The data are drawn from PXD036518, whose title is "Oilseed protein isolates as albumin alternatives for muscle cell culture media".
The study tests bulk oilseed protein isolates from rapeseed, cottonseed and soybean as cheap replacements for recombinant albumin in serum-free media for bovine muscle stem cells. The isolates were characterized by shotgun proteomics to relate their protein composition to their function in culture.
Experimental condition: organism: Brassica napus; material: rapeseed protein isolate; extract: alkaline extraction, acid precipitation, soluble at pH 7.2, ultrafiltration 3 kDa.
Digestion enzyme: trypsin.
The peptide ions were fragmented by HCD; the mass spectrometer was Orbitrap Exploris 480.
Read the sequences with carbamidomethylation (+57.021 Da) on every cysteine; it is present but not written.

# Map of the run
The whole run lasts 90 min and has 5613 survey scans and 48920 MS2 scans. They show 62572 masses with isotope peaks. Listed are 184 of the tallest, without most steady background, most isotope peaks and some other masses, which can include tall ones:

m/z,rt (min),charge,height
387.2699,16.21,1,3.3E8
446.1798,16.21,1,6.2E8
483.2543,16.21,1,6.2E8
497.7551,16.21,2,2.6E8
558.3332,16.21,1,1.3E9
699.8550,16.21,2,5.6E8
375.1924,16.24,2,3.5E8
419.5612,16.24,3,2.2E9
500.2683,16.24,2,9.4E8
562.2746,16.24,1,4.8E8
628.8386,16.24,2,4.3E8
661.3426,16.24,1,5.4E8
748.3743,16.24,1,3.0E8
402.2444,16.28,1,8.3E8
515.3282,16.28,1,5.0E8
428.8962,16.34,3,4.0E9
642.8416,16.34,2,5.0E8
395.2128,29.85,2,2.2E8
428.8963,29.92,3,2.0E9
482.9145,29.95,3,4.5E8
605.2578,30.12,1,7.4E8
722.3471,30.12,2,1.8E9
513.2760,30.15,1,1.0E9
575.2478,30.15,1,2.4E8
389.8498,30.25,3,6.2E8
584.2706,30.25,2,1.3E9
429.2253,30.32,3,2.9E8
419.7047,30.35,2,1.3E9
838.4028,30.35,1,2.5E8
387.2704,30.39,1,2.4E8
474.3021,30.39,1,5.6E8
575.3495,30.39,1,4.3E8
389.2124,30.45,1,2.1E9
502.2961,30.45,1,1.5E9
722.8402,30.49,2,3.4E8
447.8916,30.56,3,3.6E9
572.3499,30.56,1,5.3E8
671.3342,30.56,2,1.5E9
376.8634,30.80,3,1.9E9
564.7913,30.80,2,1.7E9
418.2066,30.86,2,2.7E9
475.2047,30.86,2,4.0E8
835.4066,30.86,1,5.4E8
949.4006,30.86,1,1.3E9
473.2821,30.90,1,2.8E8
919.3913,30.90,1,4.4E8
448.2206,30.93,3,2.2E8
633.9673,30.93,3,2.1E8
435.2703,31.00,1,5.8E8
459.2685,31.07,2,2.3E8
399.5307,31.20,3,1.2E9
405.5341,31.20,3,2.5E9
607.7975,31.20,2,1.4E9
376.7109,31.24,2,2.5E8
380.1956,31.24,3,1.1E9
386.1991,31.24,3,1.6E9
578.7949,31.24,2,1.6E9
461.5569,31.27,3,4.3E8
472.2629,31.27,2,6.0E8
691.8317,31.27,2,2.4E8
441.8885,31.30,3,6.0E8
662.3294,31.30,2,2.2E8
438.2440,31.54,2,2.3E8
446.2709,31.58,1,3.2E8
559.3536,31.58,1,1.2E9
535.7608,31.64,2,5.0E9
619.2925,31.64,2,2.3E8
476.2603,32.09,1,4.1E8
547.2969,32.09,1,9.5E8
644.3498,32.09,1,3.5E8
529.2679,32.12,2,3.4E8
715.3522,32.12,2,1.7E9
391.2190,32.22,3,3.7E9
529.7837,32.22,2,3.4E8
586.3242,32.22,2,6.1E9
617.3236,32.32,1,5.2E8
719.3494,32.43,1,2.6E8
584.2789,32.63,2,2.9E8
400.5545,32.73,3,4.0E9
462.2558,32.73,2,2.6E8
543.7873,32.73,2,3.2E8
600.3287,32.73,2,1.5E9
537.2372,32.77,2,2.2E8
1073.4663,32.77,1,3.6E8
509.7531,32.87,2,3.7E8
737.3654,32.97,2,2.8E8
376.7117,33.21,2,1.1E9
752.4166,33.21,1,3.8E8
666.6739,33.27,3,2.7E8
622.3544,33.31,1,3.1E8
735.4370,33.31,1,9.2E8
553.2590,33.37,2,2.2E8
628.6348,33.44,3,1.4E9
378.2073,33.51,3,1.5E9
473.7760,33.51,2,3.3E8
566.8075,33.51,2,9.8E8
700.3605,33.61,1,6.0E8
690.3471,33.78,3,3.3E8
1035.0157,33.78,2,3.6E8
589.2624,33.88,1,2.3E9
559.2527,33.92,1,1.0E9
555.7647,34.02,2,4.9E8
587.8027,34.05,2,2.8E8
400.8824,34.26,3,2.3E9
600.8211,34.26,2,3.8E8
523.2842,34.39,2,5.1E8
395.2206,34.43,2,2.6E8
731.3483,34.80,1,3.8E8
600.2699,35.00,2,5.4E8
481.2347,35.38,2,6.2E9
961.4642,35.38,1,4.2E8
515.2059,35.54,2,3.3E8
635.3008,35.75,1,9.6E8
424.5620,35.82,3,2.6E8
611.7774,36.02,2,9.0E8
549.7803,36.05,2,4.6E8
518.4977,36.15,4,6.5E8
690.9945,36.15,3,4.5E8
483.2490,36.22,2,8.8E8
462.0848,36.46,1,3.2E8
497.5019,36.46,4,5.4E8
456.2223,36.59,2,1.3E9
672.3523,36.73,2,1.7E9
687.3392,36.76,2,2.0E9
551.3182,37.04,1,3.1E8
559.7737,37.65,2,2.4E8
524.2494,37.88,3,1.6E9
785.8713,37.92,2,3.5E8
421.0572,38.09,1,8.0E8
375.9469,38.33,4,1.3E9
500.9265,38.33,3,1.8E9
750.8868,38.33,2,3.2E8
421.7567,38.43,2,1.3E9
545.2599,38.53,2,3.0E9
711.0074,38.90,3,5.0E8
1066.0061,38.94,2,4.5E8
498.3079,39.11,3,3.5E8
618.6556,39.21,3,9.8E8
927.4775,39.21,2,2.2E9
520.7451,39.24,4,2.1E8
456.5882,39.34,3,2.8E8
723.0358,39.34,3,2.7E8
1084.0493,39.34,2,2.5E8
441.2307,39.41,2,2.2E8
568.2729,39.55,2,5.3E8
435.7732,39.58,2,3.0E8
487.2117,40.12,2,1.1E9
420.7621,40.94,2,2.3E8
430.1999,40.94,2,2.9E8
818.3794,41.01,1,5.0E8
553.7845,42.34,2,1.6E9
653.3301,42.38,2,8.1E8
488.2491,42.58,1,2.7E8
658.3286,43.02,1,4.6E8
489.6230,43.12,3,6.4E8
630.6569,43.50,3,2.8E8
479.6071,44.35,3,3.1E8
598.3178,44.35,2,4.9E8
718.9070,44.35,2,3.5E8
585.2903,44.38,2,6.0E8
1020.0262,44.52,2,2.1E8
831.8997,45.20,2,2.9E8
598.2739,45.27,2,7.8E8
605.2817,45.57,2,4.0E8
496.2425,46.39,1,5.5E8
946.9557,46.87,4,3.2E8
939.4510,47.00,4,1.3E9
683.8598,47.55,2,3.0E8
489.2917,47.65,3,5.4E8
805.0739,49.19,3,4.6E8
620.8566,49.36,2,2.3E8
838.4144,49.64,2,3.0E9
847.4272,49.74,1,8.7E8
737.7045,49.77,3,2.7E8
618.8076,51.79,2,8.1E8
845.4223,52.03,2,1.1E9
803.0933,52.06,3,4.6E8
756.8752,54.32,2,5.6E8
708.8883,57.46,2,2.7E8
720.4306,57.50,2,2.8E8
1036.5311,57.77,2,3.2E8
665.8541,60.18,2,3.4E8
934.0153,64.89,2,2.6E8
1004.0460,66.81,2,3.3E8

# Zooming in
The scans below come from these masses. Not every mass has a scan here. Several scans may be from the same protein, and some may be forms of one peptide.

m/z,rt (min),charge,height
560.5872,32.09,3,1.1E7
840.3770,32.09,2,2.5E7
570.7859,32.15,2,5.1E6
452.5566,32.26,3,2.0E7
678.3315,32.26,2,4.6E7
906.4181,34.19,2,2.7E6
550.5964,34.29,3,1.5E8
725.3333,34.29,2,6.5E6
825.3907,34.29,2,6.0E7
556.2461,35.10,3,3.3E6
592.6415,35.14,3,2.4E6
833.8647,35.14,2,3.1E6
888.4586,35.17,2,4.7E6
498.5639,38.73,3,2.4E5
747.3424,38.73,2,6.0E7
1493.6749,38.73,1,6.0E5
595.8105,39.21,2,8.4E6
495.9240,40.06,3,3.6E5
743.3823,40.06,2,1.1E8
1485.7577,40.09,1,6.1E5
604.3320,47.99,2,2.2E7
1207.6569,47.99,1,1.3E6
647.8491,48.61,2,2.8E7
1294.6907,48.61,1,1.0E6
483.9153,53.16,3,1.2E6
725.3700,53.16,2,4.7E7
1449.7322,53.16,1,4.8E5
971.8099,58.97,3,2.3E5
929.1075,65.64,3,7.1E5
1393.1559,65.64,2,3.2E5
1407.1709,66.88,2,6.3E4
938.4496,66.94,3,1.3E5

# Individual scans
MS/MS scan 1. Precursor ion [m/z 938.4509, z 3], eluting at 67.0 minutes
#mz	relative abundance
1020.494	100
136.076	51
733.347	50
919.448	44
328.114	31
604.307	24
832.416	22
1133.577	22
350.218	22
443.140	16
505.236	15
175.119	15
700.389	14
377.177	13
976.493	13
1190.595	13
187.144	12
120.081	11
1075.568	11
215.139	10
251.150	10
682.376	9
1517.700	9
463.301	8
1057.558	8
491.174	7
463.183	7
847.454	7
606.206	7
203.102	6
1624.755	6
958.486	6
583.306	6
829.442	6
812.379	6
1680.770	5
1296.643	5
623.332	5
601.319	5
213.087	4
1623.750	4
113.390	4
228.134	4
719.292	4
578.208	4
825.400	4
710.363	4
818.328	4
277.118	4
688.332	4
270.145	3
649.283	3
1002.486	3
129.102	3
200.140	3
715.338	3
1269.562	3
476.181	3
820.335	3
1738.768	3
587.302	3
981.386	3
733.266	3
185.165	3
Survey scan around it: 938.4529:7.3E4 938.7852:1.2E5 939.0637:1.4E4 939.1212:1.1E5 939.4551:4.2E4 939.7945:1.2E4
Peptide call: TLLGSEVFEVDPDDYITSVEVQSDR (very high)
Annotation: 120.08: imm F, 136.08: imm Y, 175.12: y1, 187.14: a2, 200.14: internal VQ-CO, 213.09: internal DP, 215.14: b2, 228.13: internal VQ, 277.12: internal FE, 328.11: internal DPD, 377.18: y3, 443.14: internal DPDD, 491.17: internal PDDY, 505.24: y4, 583.31: b6-H2O, 601.32: b6, 604.31: y5, 682.38: b7-H2O, 700.39: b7, 715.34: y6-H2O, 733.35: y6, 812.38: y14^2, 829.44: b8-H2O, 832.42: y7, 847.45: b8, 919.45: y8, 958.49: b9-H2O, 976.49: b9, 1002.49: y9-H2O, 1020.49: y9, 1057.56: b10-H2O, 1075.57: b10, 1133.58: y10, 1190.60: b11, 1296.64: y11, 1517.70: b14, 1623.75: y14, 1624.76: y14 13C, 1680.77: b15, 1738.77: y15

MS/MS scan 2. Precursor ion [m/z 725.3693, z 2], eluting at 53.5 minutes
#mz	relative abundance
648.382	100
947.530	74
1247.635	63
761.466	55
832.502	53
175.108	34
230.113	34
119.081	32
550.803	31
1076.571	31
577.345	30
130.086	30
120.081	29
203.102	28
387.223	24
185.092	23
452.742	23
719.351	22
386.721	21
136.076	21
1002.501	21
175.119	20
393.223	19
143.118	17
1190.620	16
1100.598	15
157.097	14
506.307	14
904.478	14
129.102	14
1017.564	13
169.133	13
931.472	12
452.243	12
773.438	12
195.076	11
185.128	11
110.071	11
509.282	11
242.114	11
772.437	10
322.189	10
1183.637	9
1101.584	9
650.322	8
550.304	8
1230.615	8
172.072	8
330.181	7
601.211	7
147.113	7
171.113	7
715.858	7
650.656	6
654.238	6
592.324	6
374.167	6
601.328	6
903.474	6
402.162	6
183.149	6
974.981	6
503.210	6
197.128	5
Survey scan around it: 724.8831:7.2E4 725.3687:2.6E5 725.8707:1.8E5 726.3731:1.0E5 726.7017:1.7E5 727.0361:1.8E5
Peptide call: TTGNEDAIAALAFR (very high)
Annotation: 120.08: imm F, 172.07: internal GN, 175.11: a2, 175.12: y1, 185.09: b2-H2O, 185.13: internal AI, 203.10: b2, 242.11: b3-H2O, 322.19: y2, 374.17: b4, 393.22: y3, 402.16: internal TGNE, 503.21: b5, 506.31: y4, 577.35: y5, 601.21: b6-NH3, 648.38: y6, 761.47: y7, 832.50: y8, 947.53: y9, 1076.57: y10, 1190.62: y11, 1230.62: y12-NH3, 1247.64: y12

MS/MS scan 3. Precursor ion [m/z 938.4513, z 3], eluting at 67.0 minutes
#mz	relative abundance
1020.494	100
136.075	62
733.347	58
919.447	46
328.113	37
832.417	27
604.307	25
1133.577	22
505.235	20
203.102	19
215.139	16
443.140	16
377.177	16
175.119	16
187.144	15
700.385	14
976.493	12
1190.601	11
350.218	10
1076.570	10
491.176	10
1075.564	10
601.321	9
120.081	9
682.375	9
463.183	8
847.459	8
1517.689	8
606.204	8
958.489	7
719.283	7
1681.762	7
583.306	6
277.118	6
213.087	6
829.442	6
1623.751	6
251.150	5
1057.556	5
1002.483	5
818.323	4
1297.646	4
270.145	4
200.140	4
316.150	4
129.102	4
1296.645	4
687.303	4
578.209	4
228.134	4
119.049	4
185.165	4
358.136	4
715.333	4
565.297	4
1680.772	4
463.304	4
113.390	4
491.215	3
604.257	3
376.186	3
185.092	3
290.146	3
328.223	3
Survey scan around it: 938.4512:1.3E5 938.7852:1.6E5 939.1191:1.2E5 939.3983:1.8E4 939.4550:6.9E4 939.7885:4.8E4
Same precursor as scan 1 and at about the same time. Shared peaks include that scan's y5, y6, y7, y8, y9, y10, y11 and y14.
Peptide call: TLLGSEVFEVDPDDYITSVEVQSDR (very high)
Annotation: 120.08: imm F, 136.08: imm Y, 175.12: y1, 185.09: internal DP-CO, 187.14: a2, 200.14: internal VQ-CO, 213.09: internal DP, 215.14: b2, 228.13: internal VQ, 277.12: internal FE, 290.15: y2, 316.15: internal SEV, 328.11: internal DPD, 328.22: b3, 376.19: internal EVF, 377.18: y3, 443.14: internal DPDD, 491.18: internal PDDY, 491.22: internal FEVD, 505.24: y4, 583.31: b6-H2O, 601.32: b6, 604.26: internal PDDYI, 604.31: y5, 682.38: b7-H2O, 700.39: b7, 715.33: y6-H2O, 733.35: y6, 829.44: b8-H2O, 832.42: y7, 847.46: b8, 919.45: y8, 958.49: b9-H2O, 976.49: b9, 1002.48: y9-H2O, 1020.49: y9, 1057.56: b10-H2O, 1075.56: b10, 1076.57: b10 13C, 1133.58: y10, 1190.60: b11, 1296.65: y11, 1297.65: y11 13C, 1517.69: b14, 1623.75: y14, 1680.77: b15, 1681.76: b15 13C

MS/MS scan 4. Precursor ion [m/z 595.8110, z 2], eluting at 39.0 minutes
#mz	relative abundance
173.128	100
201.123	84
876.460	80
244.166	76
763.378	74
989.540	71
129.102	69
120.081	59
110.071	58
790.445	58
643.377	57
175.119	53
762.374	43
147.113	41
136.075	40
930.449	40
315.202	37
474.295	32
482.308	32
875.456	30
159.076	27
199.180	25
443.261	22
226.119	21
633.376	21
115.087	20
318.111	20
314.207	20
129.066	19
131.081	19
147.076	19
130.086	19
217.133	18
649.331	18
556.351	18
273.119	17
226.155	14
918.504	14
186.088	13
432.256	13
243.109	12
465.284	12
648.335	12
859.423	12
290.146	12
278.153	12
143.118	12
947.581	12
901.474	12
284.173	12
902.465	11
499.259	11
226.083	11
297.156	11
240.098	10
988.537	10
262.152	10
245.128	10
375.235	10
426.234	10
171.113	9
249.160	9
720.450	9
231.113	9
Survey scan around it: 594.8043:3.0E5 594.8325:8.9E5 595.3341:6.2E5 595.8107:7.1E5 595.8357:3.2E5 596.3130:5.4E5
Peptide call: TGNQFSIQAPK (very high)
Annotation: 120.08: imm F, 129.10: y1-H2O, 130.09: y1-NH3, 131.08: a2, 147.11: y1, 159.08: b2, 226.16: y2-H2O, 244.17: y2, 273.12: b3, 297.16: internal QAP, 315.20: y3, 426.23: y4-NH3, 443.26: y4, 643.38: y6, 790.45: y7, 901.47: y8-NH3, 918.50: y8

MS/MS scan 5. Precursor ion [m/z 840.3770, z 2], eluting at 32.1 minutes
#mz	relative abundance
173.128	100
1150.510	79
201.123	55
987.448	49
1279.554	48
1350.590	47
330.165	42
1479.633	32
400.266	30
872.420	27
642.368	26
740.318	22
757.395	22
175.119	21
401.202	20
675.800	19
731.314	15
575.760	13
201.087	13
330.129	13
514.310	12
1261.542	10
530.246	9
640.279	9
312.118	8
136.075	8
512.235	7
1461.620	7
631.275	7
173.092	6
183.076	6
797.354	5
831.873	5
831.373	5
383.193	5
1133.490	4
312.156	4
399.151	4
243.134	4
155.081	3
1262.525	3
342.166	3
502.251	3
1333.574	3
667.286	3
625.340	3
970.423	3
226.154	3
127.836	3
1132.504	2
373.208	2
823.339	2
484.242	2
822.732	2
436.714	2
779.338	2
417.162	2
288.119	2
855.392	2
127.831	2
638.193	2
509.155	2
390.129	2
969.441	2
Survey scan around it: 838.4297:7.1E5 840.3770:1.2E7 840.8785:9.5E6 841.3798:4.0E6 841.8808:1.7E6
Peptide call: SIEAEYDDDQNPKR (very high)
Annotation: 136.08: imm Y, 173.09: internal EA-CO, 173.13: a2, 175.12: y1, 183.08: internal EA-H2O, 201.09: internal EA, 201.12: b2, 226.15: internal PK, 243.13: internal IE, 312.12: internal EAE-H2O, 312.16: b3-H2O, 330.13: internal EAE, 330.17: b3, 373.21: a4, 383.19: b4-H2O, 400.27: y3, 401.20: b4, 436.71: y7^2, 502.25: a5, 512.24: b5-H2O, 514.31: y4, 530.25: b5, 575.76: y9^2, 625.34: y5-NH3, 631.28: y10-H2O^2, 640.28: y10^2, 642.37: y5, 667.29: y11-NH3^2, 675.80: y11^2, 731.31: y12-H2O^2, 740.32: y12^2, 757.40: y6, 831.37: parent-H2O^2, 831.87: parent-H2O^2 13C, 855.39: y7-NH3, 872.42: y7, 969.44: y8-H2O, 970.42: y8-NH3, 987.45: y8, 1132.50: y9-H2O, 1133.49: y9-NH3, 1150.51: y9, 1261.54: y10-H2O, 1262.53: y10-NH3, 1279.55: y10, 1333.57: y11-NH3, 1350.59: y11, 1461.62: y12-H2O, 1479.63: y12

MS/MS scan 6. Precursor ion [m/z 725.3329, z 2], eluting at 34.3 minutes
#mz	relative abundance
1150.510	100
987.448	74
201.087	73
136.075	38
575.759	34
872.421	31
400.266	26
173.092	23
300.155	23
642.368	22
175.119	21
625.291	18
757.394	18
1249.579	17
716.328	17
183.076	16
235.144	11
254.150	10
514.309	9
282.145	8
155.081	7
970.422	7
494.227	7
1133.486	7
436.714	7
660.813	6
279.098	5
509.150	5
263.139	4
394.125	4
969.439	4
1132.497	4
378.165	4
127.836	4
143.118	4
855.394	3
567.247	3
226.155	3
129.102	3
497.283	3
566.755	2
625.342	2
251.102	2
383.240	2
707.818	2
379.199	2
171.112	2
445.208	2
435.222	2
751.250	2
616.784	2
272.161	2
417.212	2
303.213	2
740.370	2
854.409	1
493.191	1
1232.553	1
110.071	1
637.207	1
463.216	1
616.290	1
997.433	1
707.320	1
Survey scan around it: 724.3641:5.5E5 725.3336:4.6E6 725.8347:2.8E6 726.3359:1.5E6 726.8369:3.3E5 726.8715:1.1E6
Peptide call: EAVYDDDQNPKR (very high)
Annotation: 136.08: imm Y, 143.12: internal AV-CO, 171.11: internal AV, 173.09: a2, 175.12: y1, 183.08: b2-H2O, 201.09: b2, 226.16: internal PK, 235.14: internal VY-CO, 251.10: internal YD-CO, 263.14: internal VY, 272.16: a3, 279.10: internal YD, 282.15: b3-H2O, 300.16: b3, 303.21: y2, 378.17: internal VYD, 379.20: y6^2, 383.24: y3-NH3, 394.13: internal YDD, 400.27: y3, 435.22: a4, 436.71: y7^2, 445.21: b4-H2O, 463.22: b4, 493.19: internal VYDD, 494.23: y8^2, 497.28: y4-NH3, 509.15: internal YDDD, 514.31: y4, 566.76: y9-H2O^2, 567.25: y9-NH3^2, 575.76: y9^2, 616.29: y10-H2O^2, 616.78: y10-NH3^2, 625.29: y10^2, 625.34: y5-NH3, 642.37: y5, 660.81: y11^2, 716.33: parent-H2O^2, 740.37: y6-NH3, 757.39: y6, 854.41: y7-H2O, 855.39: y7-NH3, 872.42: y7, 969.44: y8-H2O, 970.42: y8-NH3, 987.45: y8, 1132.50: y9-H2O, 1133.49: y9-NH3, 1150.51: y9, 1232.55: y10-NH3, 1249.58: y10

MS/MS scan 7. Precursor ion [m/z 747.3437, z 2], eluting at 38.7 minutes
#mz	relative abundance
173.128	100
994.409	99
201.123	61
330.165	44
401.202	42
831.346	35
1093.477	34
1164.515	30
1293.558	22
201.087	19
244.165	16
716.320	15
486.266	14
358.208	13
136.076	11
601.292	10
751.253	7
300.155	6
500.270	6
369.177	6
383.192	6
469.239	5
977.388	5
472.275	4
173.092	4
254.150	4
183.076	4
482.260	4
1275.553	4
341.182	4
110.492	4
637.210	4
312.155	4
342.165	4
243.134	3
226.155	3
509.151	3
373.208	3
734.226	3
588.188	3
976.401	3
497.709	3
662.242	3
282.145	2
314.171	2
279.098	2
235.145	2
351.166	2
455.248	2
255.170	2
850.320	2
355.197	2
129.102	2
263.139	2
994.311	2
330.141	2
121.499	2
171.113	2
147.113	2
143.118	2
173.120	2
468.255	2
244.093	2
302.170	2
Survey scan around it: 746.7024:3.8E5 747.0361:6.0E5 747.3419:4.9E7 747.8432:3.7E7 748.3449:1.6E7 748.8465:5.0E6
Peptide call: SIEAVYDDDQNPK (very high)
Annotation: 129.10: y1-H2O, 136.08: imm Y, 143.12: internal AV-CO, 147.11: y1, 171.11: internal AV, 173.09: internal EA-CO, 173.13: a2, 183.08: internal EA-H2O, 201.09: internal EA, 201.12: b2, 226.16: y2-H2O, 235.15: internal VY-CO, 243.13: internal IE, 244.09: internal DQ, 244.17: y2, 263.14: internal VY, 279.10: internal YD, 282.15: internal EAV-H2O, 300.16: internal EAV, 302.17: a3, 312.16: b3-H2O, 314.17: internal IEA, 330.17: b3, 341.18: y3-NH3, 358.21: y3, 373.21: a4, 383.19: b4-H2O, 401.20: b4, 468.26: y4-H2O, 469.24: y4-NH3, 472.28: a5, 482.26: b5-H2O, 486.27: y4, 497.71: y8^2, 500.27: b5, 509.15: internal YDDD, 601.29: y5, 716.32: y6, 831.35: y7, 976.40: y8-H2O, 977.39: y8-NH3, 994.41: y8, 1093.48: y9, 1164.52: y10, 1275.55: y11-H2O, 1293.56: y11

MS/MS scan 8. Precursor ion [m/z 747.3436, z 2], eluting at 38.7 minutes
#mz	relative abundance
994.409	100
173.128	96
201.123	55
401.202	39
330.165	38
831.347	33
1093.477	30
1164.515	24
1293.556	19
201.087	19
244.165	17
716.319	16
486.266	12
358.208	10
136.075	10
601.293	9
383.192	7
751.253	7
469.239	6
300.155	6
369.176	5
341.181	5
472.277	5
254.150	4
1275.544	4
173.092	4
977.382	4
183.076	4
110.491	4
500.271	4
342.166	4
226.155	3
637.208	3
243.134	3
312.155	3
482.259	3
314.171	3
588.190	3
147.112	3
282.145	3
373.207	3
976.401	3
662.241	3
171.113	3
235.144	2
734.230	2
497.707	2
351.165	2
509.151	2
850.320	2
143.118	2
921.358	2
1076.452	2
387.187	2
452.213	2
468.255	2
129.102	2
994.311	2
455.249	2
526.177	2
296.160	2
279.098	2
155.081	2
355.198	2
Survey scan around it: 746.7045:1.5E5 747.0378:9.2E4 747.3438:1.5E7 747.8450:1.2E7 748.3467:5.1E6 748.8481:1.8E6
Same precursor as scan 7 and at about the same time. The peaks in common include that scan's y5, y6, y7, y8, y8^2, y9, y10 and y11.
Peptide call: SIEAVYDDDQNPK (very high)
Annotation: 129.10: y1-H2O, 136.08: imm Y, 143.12: internal AV-CO, 147.11: y1, 171.11: internal AV, 173.09: internal EA-CO, 173.13: a2, 183.08: internal EA-H2O, 201.09: internal EA, 201.12: b2, 226.16: y2-H2O, 243.13: internal IE, 244.17: y2, 279.10: internal YD, 282.15: internal EAV-H2O, 296.16: internal IEA-H2O, 300.16: internal EAV, 312.16: b3-H2O, 314.17: internal IEA, 330.17: b3, 341.18: y3-NH3, 358.21: y3, 373.21: a4, 383.19: b4-H2O, 401.20: b4, 468.26: y4-H2O, 469.24: y4-NH3, 472.28: a5, 482.26: b5-H2O, 486.27: y4, 497.71: y8^2, 500.27: b5, 509.15: internal YDDD, 601.29: y5, 716.32: y6, 831.35: y7, 976.40: y8-H2O, 977.38: y8-NH3, 994.41: y8, 1076.45: y9-NH3, 1093.48: y9, 1164.52: y10, 1275.54: y11-H2O, 1293.56: y11

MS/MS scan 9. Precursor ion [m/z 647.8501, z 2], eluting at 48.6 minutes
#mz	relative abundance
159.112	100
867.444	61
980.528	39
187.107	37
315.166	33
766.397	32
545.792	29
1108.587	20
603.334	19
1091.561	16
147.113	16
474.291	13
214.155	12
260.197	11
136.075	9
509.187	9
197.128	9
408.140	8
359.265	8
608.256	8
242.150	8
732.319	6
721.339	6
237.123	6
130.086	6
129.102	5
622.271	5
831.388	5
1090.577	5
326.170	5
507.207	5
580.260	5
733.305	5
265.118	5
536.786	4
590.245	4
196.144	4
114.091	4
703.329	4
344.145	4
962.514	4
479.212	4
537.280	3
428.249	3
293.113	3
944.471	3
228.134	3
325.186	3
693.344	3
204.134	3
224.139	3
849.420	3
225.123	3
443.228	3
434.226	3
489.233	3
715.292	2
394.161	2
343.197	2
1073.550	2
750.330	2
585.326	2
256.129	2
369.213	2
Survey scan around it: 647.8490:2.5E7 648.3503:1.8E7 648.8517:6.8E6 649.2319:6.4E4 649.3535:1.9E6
Peptide call: SVQLTYEDVIK (very high)
Annotation: 129.10: y1-H2O, 130.09: y1-NH3, 136.08: imm Y, 147.11: y1, 159.11: a2, 187.11: b2, 214.16: internal QL-CO, 228.13: internal VQ, 237.12: internal TY-CO, 242.15: internal QL, 260.20: y2, 265.12: internal TY, 293.11: internal YE, 315.17: b3, 325.19: internal QLT-H2O, 343.20: internal QLT, 344.15: internal EDV, 359.27: y3, 394.16: internal TYE, 408.14: internal YED, 428.25: b4, 434.23: y7^2, 474.29: y4, 507.21: internal YEDV, 509.19: internal TYED, 545.79: y9-H2O^2, 585.33: y5-H2O, 603.33: y5, 766.40: y6, 867.44: y7, 962.51: y8-H2O, 980.53: y8, 1090.58: y9-H2O, 1091.56: y9-NH3, 1108.59: y9

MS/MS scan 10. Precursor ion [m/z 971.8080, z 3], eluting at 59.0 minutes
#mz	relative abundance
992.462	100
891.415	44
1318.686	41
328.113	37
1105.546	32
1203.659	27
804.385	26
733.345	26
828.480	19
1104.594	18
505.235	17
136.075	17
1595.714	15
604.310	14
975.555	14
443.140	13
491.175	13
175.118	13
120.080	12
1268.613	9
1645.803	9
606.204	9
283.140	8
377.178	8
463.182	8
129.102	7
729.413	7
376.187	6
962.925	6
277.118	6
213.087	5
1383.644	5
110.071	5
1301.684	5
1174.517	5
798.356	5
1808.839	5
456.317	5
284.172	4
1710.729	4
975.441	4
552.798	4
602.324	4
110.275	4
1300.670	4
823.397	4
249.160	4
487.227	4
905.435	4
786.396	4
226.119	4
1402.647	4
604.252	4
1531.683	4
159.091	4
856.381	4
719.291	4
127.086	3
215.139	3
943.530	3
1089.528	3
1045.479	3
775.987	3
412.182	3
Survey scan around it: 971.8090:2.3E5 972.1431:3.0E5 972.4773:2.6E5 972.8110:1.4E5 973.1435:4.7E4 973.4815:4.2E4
Peptide call: KTLLGSEVFEVDPDDYITSAEVQSDR (very high)
Annotation: 120.08: imm F, 136.08: imm Y, 175.12: y1, 213.09: internal DP, 215.14: internal TL, 277.12: internal FE, 328.11: internal DPD, 376.19: internal EVF, 377.18: y3, 443.14: internal DPDD, 456.32: b4, 487.23: y4-H2O, 491.18: internal PDDY, 505.24: y4, 552.80: b10^2, 604.31: y5, 729.41: b7, 733.35: y6, 798.36: y14^2, 804.39: y7, 823.40: b15^2, 828.48: b8, 891.42: y8, 975.44: y9-NH3, 975.56: b9, 992.46: y9, 1104.59: b10, 1105.55: y10, 1203.66: b11, 1268.61: y11, 1300.67: b12-H2O, 1301.68: b12-H2O 13C, 1318.69: b12, 1383.64: y12, 1595.71: y14, 1645.80: b15, 1710.73: y15, 1808.84: b16

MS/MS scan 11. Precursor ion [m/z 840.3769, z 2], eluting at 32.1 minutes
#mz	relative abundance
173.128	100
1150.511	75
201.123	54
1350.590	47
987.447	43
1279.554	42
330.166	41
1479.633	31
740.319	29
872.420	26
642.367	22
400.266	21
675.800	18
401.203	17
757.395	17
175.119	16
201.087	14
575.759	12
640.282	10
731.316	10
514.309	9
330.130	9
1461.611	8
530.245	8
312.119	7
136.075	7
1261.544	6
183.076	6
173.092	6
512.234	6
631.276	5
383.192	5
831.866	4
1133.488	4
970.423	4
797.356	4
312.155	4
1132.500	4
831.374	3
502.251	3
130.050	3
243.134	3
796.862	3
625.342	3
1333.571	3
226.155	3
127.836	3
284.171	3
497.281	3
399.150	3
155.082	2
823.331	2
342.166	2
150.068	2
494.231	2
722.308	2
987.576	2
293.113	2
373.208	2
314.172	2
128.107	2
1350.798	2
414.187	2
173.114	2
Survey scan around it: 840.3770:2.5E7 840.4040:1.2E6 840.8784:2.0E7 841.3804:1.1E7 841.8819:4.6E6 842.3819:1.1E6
Same precursor as scan 5 and at about the same time. Shared peaks include scan 5's y9, y9^2, y10, y10^2, y11, y11^2, y12 and y12^2.
Peptide call: SIEAEYDDDQNPKR (very high)
Annotation: 136.08: imm Y, 173.09: internal EA-CO, 173.13: a2, 175.12: y1, 183.08: internal EA-H2O, 201.09: internal EA, 201.12: b2, 226.16: internal PK, 243.13: internal IE, 293.11: internal EY, 312.12: internal EAE-H2O, 312.16: b3-H2O, 314.17: internal IEA, 330.13: internal EAE, 330.17: b3, 373.21: a4, 383.19: b4-H2O, 400.27: y3, 401.20: b4, 494.23: y8^2, 497.28: y4-NH3, 502.25: a5, 512.23: b5-H2O, 514.31: y4, 530.25: b5, 575.76: y9^2, 625.34: y5-NH3, 631.28: y10-H2O^2, 640.28: y10^2, 642.37: y5, 675.80: y11^2, 731.32: y12-H2O^2, 740.32: y12^2, 757.40: y6, 796.86: y13^2, 831.37: parent-H2O^2, 831.87: parent-NH3^2, 872.42: y7, 970.42: y8-NH3, 987.45: y8, 1132.50: y9-H2O, 1133.49: y9-NH3, 1150.51: y9, 1261.54: y10-H2O, 1279.55: y10, 1333.57: y11-NH3, 1350.59: y11, 1461.61: y12-H2O, 1479.63: y12

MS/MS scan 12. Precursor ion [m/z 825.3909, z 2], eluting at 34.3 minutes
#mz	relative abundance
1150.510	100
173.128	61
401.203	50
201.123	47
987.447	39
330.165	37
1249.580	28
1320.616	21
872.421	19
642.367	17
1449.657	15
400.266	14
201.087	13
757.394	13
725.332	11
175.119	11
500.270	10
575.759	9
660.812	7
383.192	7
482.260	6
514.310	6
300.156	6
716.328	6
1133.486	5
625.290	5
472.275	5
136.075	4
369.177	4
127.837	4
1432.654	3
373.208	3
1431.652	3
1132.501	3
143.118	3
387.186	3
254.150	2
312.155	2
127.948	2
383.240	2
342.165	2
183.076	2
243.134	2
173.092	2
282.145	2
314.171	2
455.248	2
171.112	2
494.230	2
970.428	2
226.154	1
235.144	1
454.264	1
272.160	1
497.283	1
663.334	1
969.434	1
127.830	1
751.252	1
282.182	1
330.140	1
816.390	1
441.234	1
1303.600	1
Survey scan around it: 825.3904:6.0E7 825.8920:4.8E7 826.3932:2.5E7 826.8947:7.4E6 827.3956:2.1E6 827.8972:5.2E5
Relative to scan 7, this peptide measures about 156.09 Da heavier. The peaks in common include that scan's b2, b3, b4 and b5. Shifted by that mass: scan 7's y2 to 400.27 (y3 here), y3 to 514.31 (y4 here), y4 to 642.37 (y5 here), y5 to 757.39 (y6 here), y6 to 872.42 (y7 here).
Peptide call: SIEAVYDDDQNPKR (very high)
Annotation: 136.08: imm Y, 143.12: internal AV-CO, 171.11: internal AV, 173.09: internal EA-CO, 173.13: a2, 175.12: y1, 183.08: internal EA-H2O, 201.09: internal EA, 201.12: b2, 226.15: internal PK, 243.13: internal IE, 282.15: internal EAV-H2O, 300.16: internal EAV, 312.16: b3-H2O, 314.17: internal IEA, 330.17: b3, 373.21: a4, 383.19: b4-H2O, 383.24: y3-NH3, 400.27: y3, 401.20: b4, 472.28: a5, 482.26: b5-H2O, 494.23: y8^2, 497.28: y4-NH3, 500.27: b5, 514.31: y4, 575.76: y9^2, 625.29: y10^2, 642.37: y5, 660.81: y11^2, 663.33: b6, 716.33: y12-H2O^2, 725.33: y12^2, 757.39: y6, 816.39: parent-H2O^2, 872.42: y7, 969.43: y8-H2O, 970.43: y8-NH3, 987.45: y8, 1132.50: y9-H2O, 1133.49: y9-NH3, 1150.51: y9, 1249.58: y10, 1303.60: y11-NH3, 1320.62: y11, 1431.65: y12-H2O, 1432.65: y12-H2O 13C, 1449.66: y12

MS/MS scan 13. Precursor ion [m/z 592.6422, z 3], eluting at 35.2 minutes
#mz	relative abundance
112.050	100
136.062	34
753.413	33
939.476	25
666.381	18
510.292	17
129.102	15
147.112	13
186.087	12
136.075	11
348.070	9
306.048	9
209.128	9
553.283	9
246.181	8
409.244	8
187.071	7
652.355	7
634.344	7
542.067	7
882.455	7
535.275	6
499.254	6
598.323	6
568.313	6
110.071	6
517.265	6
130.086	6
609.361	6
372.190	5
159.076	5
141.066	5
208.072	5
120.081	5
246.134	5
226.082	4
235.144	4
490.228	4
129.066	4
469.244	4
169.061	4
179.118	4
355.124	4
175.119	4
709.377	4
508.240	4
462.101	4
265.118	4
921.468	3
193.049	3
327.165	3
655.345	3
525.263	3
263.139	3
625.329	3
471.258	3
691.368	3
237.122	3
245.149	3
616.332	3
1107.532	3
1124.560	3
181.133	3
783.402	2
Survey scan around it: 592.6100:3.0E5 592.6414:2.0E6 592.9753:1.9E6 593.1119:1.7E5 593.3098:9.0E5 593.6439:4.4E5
Peptide call: K[Hex]VYVGQGESGVTYVK (high)
Annotation: 129.10: y1-H2O, 130.09: y1-NH3, 136.08: imm Y, 147.11: y1, 246.18: y2, 409.24: y3, 510.29: y4, 525.26: y10-H2O^2, 535.28: b3-H2O, 553.28: b3, 609.36: y5, 634.34: b4-H2O, 652.36: b4, 666.38: y6, 691.37: b5-H2O, 709.38: b5, 753.41: y7, 882.46: y8, 921.47: y9-H2O, 939.48: y9, 1107.53: y11-NH3, 1124.56: y11

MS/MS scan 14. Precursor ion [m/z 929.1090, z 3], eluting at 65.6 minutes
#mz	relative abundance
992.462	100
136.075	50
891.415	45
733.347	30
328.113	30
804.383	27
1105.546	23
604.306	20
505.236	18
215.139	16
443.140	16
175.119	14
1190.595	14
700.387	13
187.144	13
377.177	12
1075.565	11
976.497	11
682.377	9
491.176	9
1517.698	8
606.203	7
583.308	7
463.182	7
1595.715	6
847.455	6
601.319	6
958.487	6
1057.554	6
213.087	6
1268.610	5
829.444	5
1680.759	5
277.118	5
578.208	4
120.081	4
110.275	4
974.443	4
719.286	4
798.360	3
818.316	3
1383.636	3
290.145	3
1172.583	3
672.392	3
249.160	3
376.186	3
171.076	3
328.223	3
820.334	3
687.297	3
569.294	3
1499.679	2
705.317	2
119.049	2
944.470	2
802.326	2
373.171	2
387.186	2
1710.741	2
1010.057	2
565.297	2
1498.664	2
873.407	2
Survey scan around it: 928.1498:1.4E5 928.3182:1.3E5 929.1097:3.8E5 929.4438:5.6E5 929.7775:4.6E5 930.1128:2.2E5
Relative to scan 10, this peptide measures about 128.10 Da lighter. Shared peaks include scan 10's y8, y9, y10, y11, y12, y14, y14^2 and y15. Shifted by that mass: that scan's b4 to 328.22 (b3 here), b7 to 601.32 (b6 here), b8 to 700.39 (b7 here), b9 to 847.46 (b8 here), b10 to 976.50 (b9 here).
Peptide call: TLLGSEVFEVDPDDYITSAEVQSDR (very high)
Annotation: 120.08: imm F, 136.08: imm Y, 175.12: y1, 187.14: a2, 213.09: internal DP, 215.14: b2, 277.12: internal FE, 290.15: y2, 328.11: internal DPD, 328.22: b3, 373.17: internal GSEV, 376.19: internal EVF, 377.18: y3, 387.19: internal LGSE, 443.14: internal DPDD, 491.18: internal PDDY, 505.24: y4, 583.31: b6-H2O, 601.32: b6, 604.31: y5, 672.39: a7, 682.38: b7-H2O, 700.39: b7, 733.35: y6, 798.36: y14^2, 804.38: y7, 829.44: b8-H2O, 847.46: b8, 873.41: y8-H2O, 891.42: y8, 958.49: b9-H2O, 974.44: y9-H2O, 976.50: b9, 992.46: y9, 1057.55: b10-H2O, 1075.57: b10, 1105.55: y10, 1172.58: b11-H2O, 1190.60: b11, 1268.61: y11, 1383.64: y12, 1498.66: y13, 1499.68: b14-H2O, 1517.70: b14, 1595.72: y14, 1680.76: b15, 1710.74: y15

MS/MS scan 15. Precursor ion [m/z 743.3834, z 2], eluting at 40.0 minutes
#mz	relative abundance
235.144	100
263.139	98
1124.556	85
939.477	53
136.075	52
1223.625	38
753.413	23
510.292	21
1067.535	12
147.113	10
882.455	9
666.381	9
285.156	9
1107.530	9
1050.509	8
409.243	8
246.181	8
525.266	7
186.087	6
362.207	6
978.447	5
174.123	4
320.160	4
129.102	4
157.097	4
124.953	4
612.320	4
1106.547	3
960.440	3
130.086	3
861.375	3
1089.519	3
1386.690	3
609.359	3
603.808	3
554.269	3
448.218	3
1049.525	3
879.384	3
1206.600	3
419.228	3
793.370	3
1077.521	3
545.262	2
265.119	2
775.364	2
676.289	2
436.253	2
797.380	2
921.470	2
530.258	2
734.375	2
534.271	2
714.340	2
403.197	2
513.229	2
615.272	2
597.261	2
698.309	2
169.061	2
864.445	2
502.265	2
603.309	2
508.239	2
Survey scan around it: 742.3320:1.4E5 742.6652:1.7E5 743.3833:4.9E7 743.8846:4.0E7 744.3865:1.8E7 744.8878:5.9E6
Relative to scan 13, the neutral mass is about 290.15 Da lighter. Recurring here: scan 13's y3, y4, y5, y6, y7, y8, y9 and y11. Shifted by that mass: that scan's b3 to 263.14 (b2 here), b4 to 362.21 (b3 here), b5 to 419.23 (b4 here).
Peptide call: VYVGQGESGVTYVK (very high)
Annotation: 129.10: y1-H2O, 130.09: y1-NH3, 136.08: imm Y, 147.11: y1, 157.10: internal VG, 186.09: internal GQ, 235.14: a2, 246.18: y2, 263.14: b2, 265.12: internal TY, 285.16: internal VGQ, 320.16: internal YVG, 362.21: b3, 409.24: y3, 419.23: b4, 448.22: internal YVGQ, 510.29: y4, 525.27: y10-H2O^2, 530.26: b5-NH3, 534.27: y10^2, 554.27: y11-NH3^2, 603.31: y12-H2O^2, 603.81: y12-NH3^2, 609.36: y5, 612.32: y12^2, 666.38: y6, 734.38: parent-H2O^2, 753.41: y7, 864.45: y8-H2O, 882.46: y8, 921.47: y9-H2O, 939.48: y9, 1049.53: y10-H2O, 1050.51: y10-NH3, 1067.54: y10, 1077.52: b11, 1106.55: y11-H2O, 1107.53: y11-NH3, 1124.56: y11, 1206.60: y12-NH3, 1223.63: y12, 1386.69: y13

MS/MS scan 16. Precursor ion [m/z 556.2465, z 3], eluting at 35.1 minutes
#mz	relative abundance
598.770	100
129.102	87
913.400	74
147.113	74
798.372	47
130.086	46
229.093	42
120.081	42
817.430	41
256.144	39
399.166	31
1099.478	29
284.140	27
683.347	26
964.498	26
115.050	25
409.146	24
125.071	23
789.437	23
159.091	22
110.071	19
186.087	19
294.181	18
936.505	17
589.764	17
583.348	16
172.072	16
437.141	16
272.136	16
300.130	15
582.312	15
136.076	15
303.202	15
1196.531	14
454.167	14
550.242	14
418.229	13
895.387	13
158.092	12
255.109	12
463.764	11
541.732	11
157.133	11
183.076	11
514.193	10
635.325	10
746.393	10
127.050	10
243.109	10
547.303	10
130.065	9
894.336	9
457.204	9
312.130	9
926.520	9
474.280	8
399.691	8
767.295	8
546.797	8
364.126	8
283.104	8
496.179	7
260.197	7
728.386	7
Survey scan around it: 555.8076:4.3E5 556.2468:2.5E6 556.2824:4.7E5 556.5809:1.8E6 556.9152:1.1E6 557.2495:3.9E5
Peptide call: GGNAGNPWDDGAHDGVK (very high)
Annotation: 110.07: imm H, 115.05: b2, 129.10: y1-H2O, 130.09: y1-NH3, 147.11: y1, 158.09: internal NA-CO, 159.09: imm W, 172.07: internal GN, 186.09: internal NA, 229.09: b3, 243.11: internal GNA, 256.14: internal PW-CO, 272.14: a4, 283.10: b4-NH3, 284.14: internal PW, 300.13: b4, 303.20: y3, 399.17: internal PWD, 399.69: y8^2, 418.23: y4, 454.17: b6-NH3, 457.20: y9^2, 514.19: internal PWDD, 541.73: y10-NH3^2, 550.24: y10^2, 589.76: y11-H2O^2, 598.77: y11^2, 683.35: y7, 798.37: y8, 895.39: y9-H2O, 913.40: y9, 1099.48: y10, 1196.53: y11

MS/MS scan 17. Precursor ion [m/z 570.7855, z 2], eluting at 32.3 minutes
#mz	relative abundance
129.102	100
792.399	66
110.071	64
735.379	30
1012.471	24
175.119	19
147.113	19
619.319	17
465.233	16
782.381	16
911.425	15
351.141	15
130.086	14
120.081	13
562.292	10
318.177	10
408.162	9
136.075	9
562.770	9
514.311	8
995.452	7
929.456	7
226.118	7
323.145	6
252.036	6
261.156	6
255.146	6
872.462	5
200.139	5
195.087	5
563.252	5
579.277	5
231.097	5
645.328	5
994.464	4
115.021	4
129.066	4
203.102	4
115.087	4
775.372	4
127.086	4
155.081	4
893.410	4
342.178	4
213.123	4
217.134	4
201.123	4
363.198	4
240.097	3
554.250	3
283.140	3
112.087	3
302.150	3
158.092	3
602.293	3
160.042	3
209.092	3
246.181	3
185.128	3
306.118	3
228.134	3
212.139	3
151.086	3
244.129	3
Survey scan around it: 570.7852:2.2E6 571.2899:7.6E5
Peptide call: KTEYGPFGNK (very high)
Annotation: 120.08: imm F, 129.10: y1-H2O, 130.09: y1-NH3, 136.08: imm Y, 147.11: y1, 212.14: b2-H2O, 213.12: b2-NH3, 244.13: y2-NH3, 261.16: y2, 302.15: internal GPF, 318.18: y3, 562.29: y5, 579.28: b5, 602.29: y6-NH3, 619.32: y6, 782.38: y7, 893.41: y8-H2O, 911.43: y8, 994.46: b9, 995.45: y9-NH3, 1012.47: y9

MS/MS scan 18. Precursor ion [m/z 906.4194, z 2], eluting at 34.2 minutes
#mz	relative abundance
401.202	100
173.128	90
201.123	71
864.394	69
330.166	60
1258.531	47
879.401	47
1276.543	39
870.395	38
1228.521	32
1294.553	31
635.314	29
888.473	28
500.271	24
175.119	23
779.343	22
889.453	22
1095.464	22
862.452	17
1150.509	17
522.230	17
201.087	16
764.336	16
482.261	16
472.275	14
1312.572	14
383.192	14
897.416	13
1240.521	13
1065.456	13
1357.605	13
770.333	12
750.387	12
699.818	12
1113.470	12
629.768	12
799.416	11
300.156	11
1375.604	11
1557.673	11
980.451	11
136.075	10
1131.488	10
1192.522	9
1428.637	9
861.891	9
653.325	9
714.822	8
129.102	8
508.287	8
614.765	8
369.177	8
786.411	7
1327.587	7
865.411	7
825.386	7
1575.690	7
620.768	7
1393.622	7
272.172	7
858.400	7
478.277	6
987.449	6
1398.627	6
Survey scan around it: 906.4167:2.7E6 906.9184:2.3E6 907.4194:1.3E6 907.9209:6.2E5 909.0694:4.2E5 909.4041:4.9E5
Peptide call: not identified

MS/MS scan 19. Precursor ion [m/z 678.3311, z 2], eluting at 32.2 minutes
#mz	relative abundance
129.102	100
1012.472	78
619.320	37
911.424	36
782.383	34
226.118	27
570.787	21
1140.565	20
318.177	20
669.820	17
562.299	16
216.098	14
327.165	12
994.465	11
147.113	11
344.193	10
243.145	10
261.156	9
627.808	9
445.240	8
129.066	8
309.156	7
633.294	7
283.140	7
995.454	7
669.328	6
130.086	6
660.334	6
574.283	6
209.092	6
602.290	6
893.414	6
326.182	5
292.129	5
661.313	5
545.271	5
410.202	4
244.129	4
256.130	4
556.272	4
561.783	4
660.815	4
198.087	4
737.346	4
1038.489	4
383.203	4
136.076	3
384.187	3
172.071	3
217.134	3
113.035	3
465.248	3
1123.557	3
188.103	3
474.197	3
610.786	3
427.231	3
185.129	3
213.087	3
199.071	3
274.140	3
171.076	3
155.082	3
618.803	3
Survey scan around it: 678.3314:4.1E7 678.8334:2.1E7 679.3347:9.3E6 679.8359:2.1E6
Compared with scan 17, this peptide measures about 215.09 Da heavier. Shared peaks include scan 17's y1, y2, y3, y5, y6, y7, y8 and y9.
Peptide call: TNKTEYGPFGNK (very high)
Annotation: 129.10: y1-H2O, 130.09: y1-NH3, 136.08: imm Y, 147.11: y1, 155.08: internal GP, 172.07: internal GN, 188.10: a2, 198.09: b2-H2O, 199.07: b2-NH3, 216.10: b2, 243.15: y2-H2O, 244.13: y2-NH3, 261.16: y2, 318.18: y3, 326.18: b3-H2O, 327.17: b3-NH3, 344.19: b3, 427.23: b4-H2O, 445.24: b4, 465.25: y4, 545.27: y5-NH3, 556.27: b5-H2O, 561.78: y10-H2O^2, 562.30: y5, 570.79: y10^2, 574.28: b5, 602.29: y6-NH3, 618.80: y11-H2O^2, 619.32: y6, 627.81: y11^2, 669.33: parent-H2O^2, 669.82: parent-NH3^2, 737.35: b6, 782.38: y7, 893.41: y8-H2O, 911.42: y8, 994.47: y9-H2O, 995.45: y9-NH3, 1012.47: y9, 1038.49: b9, 1140.57: y10

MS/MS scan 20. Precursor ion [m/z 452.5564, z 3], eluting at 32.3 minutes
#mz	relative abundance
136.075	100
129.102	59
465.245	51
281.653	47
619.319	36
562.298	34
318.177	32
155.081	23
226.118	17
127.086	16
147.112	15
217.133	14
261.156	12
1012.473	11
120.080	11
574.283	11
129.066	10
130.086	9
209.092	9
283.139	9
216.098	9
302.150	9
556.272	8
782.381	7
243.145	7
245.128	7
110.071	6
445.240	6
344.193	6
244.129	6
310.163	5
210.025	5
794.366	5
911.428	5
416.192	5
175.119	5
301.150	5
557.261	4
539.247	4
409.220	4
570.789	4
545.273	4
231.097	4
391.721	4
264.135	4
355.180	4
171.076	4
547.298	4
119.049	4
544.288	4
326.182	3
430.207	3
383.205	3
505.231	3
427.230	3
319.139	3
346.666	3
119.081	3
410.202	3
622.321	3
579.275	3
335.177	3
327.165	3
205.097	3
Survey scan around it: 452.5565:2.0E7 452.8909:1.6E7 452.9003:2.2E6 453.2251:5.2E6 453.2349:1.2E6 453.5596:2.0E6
Same neutral mass as scan 19, in a different charge state and at about the same time. Recurring here: that scan's y3, y4, y5, y6, y7, y8, y9 and y10^2.
Peptide call: TNKTEYGPFGNK (very high)
Annotation: 120.08: imm F, 127.09: internal GP-CO, 129.10: y1-H2O, 130.09: y1-NH3, 136.08: imm Y, 147.11: y1, 155.08: internal GP, 205.10: internal FG, 216.10: b2, 217.13: internal PF-CO, 231.10: internal TE, 243.15: y2-H2O, 244.13: y2-NH3, 245.13: internal PF, 261.16: y2, 281.65: y5^2, 301.15: y3-NH3, 302.15: internal GPF, 310.16: y6^2, 318.18: y3, 319.14: internal FGN, 326.18: b3-H2O, 327.17: b3-NH3, 344.19: b3, 416.19: internal PFGN, 427.23: b4-H2O, 445.24: b4, 465.25: y4, 545.27: y5-NH3, 556.27: b5-H2O, 557.26: b5-NH3, 562.30: y5, 570.79: y10^2, 574.28: b5, 619.32: y6, 782.38: y7, 794.37: b7, 911.43: y8, 1012.47: y9

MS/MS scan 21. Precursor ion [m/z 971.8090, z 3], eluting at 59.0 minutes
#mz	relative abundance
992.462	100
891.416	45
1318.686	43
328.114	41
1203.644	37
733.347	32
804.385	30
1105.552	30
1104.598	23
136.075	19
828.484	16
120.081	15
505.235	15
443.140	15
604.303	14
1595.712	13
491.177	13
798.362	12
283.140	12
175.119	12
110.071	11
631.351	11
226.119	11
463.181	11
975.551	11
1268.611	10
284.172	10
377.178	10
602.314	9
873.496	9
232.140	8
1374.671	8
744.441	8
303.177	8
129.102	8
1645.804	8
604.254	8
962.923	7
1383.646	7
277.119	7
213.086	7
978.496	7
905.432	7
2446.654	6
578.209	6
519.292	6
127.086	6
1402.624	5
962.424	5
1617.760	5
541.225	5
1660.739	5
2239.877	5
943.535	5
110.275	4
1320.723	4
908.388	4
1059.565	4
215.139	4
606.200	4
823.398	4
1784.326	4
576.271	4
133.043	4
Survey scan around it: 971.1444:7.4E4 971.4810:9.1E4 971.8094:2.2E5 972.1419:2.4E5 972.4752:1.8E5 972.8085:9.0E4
Same precursor as scan 10 and at about the same time. Recurring here: that scan's y7, y8, y9, y10, y11, y12, y14 and y14^2.
Peptide call: KTLLGSEVFEVDPDDYITSAEVQSDR (very high)
Annotation: 120.08: imm F, 136.08: imm Y, 175.12: y1, 213.09: internal DP, 215.14: internal TL, 277.12: internal FE, 328.11: internal DPD, 377.18: y3, 443.14: internal DPDD, 491.18: internal PDDY, 505.24: y4, 604.30: y5, 733.35: y6, 798.36: y14^2, 804.39: y7, 823.40: b15^2, 828.48: b8, 891.42: y8, 975.55: b9, 992.46: y9, 1104.60: b10, 1105.55: y10, 1268.61: y11, 1318.69: b12, 1383.65: y12, 1595.71: y14, 1645.80: b15

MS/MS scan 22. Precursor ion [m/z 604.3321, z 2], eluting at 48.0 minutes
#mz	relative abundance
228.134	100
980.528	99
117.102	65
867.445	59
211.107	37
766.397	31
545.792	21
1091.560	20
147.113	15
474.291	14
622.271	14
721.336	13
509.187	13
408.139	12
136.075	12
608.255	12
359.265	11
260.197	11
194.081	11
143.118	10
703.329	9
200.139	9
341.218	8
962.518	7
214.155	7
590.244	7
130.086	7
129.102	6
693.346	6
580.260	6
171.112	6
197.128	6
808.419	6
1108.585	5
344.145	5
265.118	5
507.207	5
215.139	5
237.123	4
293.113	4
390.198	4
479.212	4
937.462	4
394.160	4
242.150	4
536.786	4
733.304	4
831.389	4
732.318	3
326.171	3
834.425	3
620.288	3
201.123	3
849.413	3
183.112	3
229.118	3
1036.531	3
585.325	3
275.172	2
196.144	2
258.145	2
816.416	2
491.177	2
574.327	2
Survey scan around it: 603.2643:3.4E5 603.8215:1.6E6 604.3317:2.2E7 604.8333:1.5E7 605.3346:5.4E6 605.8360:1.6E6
Compared with scan 9, the neutral mass is about 87.04 Da lighter. The peaks in common include scan 9's y1, y2, y3, y4, y6, y7, y8 and y9. Shifted by that mass: scan 9's b3 to 228.13 (b2 here), b4 to 341.22 (b3 here).
Peptide call: VQLTYEDVIK (very high)
Annotation: 129.10: y1-H2O, 130.09: y1-NH3, 136.08: imm Y, 147.11: y1, 197.13: internal LT-H2O, 200.14: a2, 211.11: b2-NH3, 214.16: internal QL-CO, 215.14: internal LT, 228.13: b2, 237.12: internal TY-CO, 242.15: internal QL, 260.20: y2, 265.12: internal TY, 293.11: internal YE, 341.22: b3, 344.15: internal EDV, 359.27: y3, 394.16: internal TYE, 408.14: internal YED, 474.29: y4, 507.21: internal YEDV, 509.19: internal TYED, 545.79: y9-H2O^2, 585.33: y5-H2O, 766.40: y6, 831.39: b7-H2O, 867.45: y7, 962.52: y8-H2O, 980.53: y8, 1091.56: y9-NH3, 1108.59: y9
Probably co-isolated: GIVESFAIDQK (2+), giving 171.11: b2, 275.17: y2, 390.20: y3, 808.42: y7, 937.46: y8, 1036.53: y9

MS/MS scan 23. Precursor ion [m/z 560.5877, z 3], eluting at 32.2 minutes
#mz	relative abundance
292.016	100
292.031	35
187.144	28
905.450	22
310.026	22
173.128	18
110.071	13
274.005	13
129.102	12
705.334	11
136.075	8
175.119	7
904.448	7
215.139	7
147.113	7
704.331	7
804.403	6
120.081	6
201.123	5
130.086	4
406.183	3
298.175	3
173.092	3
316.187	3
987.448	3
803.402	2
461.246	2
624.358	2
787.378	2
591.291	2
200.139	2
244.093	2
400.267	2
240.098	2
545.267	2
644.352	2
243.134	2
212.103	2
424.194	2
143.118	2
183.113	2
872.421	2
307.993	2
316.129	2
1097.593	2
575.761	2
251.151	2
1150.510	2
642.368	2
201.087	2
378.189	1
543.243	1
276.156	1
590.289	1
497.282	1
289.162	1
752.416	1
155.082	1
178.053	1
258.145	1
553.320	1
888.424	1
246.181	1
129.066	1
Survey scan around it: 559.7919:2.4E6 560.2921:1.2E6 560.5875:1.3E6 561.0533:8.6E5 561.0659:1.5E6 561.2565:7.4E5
The same neutral mass as scan 5, in a different charge state and at about the same time. Shared peaks include scan 5's b2, y1, y3, y5, y7, y8, y9 and y9^2.
Peptide call: SIEAEYDDDQNPKR (high)
Annotation: 136.08: imm Y, 173.13: a2, 175.12: y1, 183.11: b2-H2O, 201.12: b2, 400.27: y3, 497.28: y4-NH3, 575.76: y9^2, 642.37: y5, 872.42: y7, 987.45: y8, 1150.51: y9
Probably co-isolated: TITVNEAQSR (2+), giving 215.14: b2, 316.19: b3, 461.25: y4, 590.29: y5, 704.33: y6, 803.40: y7, 904.45: y8

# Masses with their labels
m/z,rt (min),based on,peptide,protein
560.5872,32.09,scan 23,SIEAEYDDDQNPKR,a variant or close relative of Jacalin-type lectin domain-containing protein (A0ABQ8ENJ6)
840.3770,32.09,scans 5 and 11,SIEAEYDDDQNPKR,a variant or close relative of Jacalin-type lectin domain-containing protein (A0ABQ8ENJ6)
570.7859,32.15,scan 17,KTEYGPFGNK,a variant or close relative of Jacalin-type lectin domain-containing protein (A0ABQ8ENJ6)
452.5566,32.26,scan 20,TNKTEYGPFGNK,a variant or close relative of Jacalin-type lectin domain-containing protein (A0ABQ8ENJ6)
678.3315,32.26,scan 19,TNKTEYGPFGNK,a variant or close relative of Jacalin-type lectin domain-containing protein (A0ABQ8ENJ6)
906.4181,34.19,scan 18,unknown,-
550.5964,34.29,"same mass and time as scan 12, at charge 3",SIEAVYDDDQNPKR,a variant or close relative of Jacalin-type lectin domain-containing protein (A0ABQ8ENJ6)
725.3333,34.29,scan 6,EAVYDDDQNPKR,a variant or close relative of Jacalin-type lectin domain-containing protein (A0ABQ8ENJ6)
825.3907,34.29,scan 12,SIEAVYDDDQNPKR,a variant or close relative of Jacalin-type lectin domain-containing protein (A0ABQ8ENJ6)
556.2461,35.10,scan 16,GGNAGNPWDDGAHDGVK,a variant or close relative of Jacalin-type lectin domain-containing protein (A0ABQ8ENJ6)
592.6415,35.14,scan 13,K[Hex]VYVGQGESGVTYVK,a variant or close relative of Jacalin-type lectin domain-containing protein (A0ABQ8ENJ6)
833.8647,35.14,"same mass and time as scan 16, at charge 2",GGNAGNPWDDGAHDGVK,a variant or close relative of Jacalin-type lectin domain-containing protein (A0ABQ8ENJ6)
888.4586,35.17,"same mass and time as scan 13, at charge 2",K[Hex]VYVGQGESGVTYVK,a variant or close relative of Jacalin-type lectin domain-containing protein (A0ABQ8ENJ6)
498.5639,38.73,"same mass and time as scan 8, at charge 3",SIEAVYDDDQNPK,a variant or close relative of Jacalin-type lectin domain-containing protein (A0ABQ8ENJ6)
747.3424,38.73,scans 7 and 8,SIEAVYDDDQNPK,a variant or close relative of Jacalin-type lectin domain-containing protein (A0ABQ8ENJ6)
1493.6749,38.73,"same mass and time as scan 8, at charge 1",SIEAVYDDDQNPK,a variant or close relative of Jacalin-type lectin domain-containing protein (A0ABQ8ENJ6)
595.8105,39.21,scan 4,TGNQFSIQAPK,a variant or close relative of Jacalin-type lectin domain-containing protein (A0ABQ8ENJ6)
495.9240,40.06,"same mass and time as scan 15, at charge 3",VYVGQGESGVTYVK,a variant or close relative of Jacalin-type lectin domain-containing protein (A0ABQ8ENJ6)
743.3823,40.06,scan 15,VYVGQGESGVTYVK,a variant or close relative of Jacalin-type lectin domain-containing protein (A0ABQ8ENJ6)
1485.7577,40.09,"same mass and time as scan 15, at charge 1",VYVGQGESGVTYVK,a variant or close relative of Jacalin-type lectin domain-containing protein (A0ABQ8ENJ6)
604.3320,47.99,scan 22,VQLTYEDVIK,a variant or close relative of Jacalin-type lectin domain-containing protein (A0ABQ8ENJ6)
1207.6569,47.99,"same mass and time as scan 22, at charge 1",VQLTYEDVIK,a variant or close relative of Jacalin-type lectin domain-containing protein (A0ABQ8ENJ6)
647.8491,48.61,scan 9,SVQLTYEDVIK,a variant or close relative of Jacalin-type lectin domain-containing protein (A0ABQ8ENJ6)
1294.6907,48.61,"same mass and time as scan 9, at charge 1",SVQLTYEDVIK,a variant or close relative of Jacalin-type lectin domain-containing protein (A0ABQ8ENJ6)
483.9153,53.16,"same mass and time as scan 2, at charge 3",TTGNEDAIAALAFR,a variant or close relative of Jacalin-type lectin domain-containing protein (A0ABQ8ENJ6)
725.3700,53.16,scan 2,TTGNEDAIAALAFR,a variant or close relative of Jacalin-type lectin domain-containing protein (A0ABQ8ENJ6)
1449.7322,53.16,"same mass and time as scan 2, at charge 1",TTGNEDAIAALAFR,a variant or close relative of Jacalin-type lectin domain-containing protein (A0ABQ8ENJ6)
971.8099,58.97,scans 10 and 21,KTLLGSEVFEVDPDDYITSAEVQSDR,a variant or close relative of Jacalin-type lectin domain-containing protein (A0ABQ8ENJ6)
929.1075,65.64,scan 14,TLLGSEVFEVDPDDYITSAEVQSDR,a variant or close relative of Jacalin-type lectin domain-containing protein (A0ABQ8ENJ6)
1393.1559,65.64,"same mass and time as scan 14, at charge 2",TLLGSEVFEVDPDDYITSAEVQSDR,a variant or close relative of Jacalin-type lectin domain-containing protein (A0ABQ8ENJ6)
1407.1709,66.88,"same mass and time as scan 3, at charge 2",TLLGSEVFEVDPDDYITSVEVQSDR,a variant or close relative of Jacalin-type lectin domain-containing protein (A0ABQ8ENJ6)
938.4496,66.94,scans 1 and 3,TLLGSEVFEVDPDDYITSVEVQSDR,a variant or close relative of Jacalin-type lectin domain-containing protein (A0ABQ8ENJ6)

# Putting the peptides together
- Scans 1, 2, 3, 4, 5, 6, 7, 8, 9, 10, 11, 12, 13, 14, 15, 16, 17, 19, 20, 21, 22 and 23: 16 peptides of Jacalin-type lectin domain-containing protein (HID58_002894, A0ABQ8ENJ6) or of its close relatives.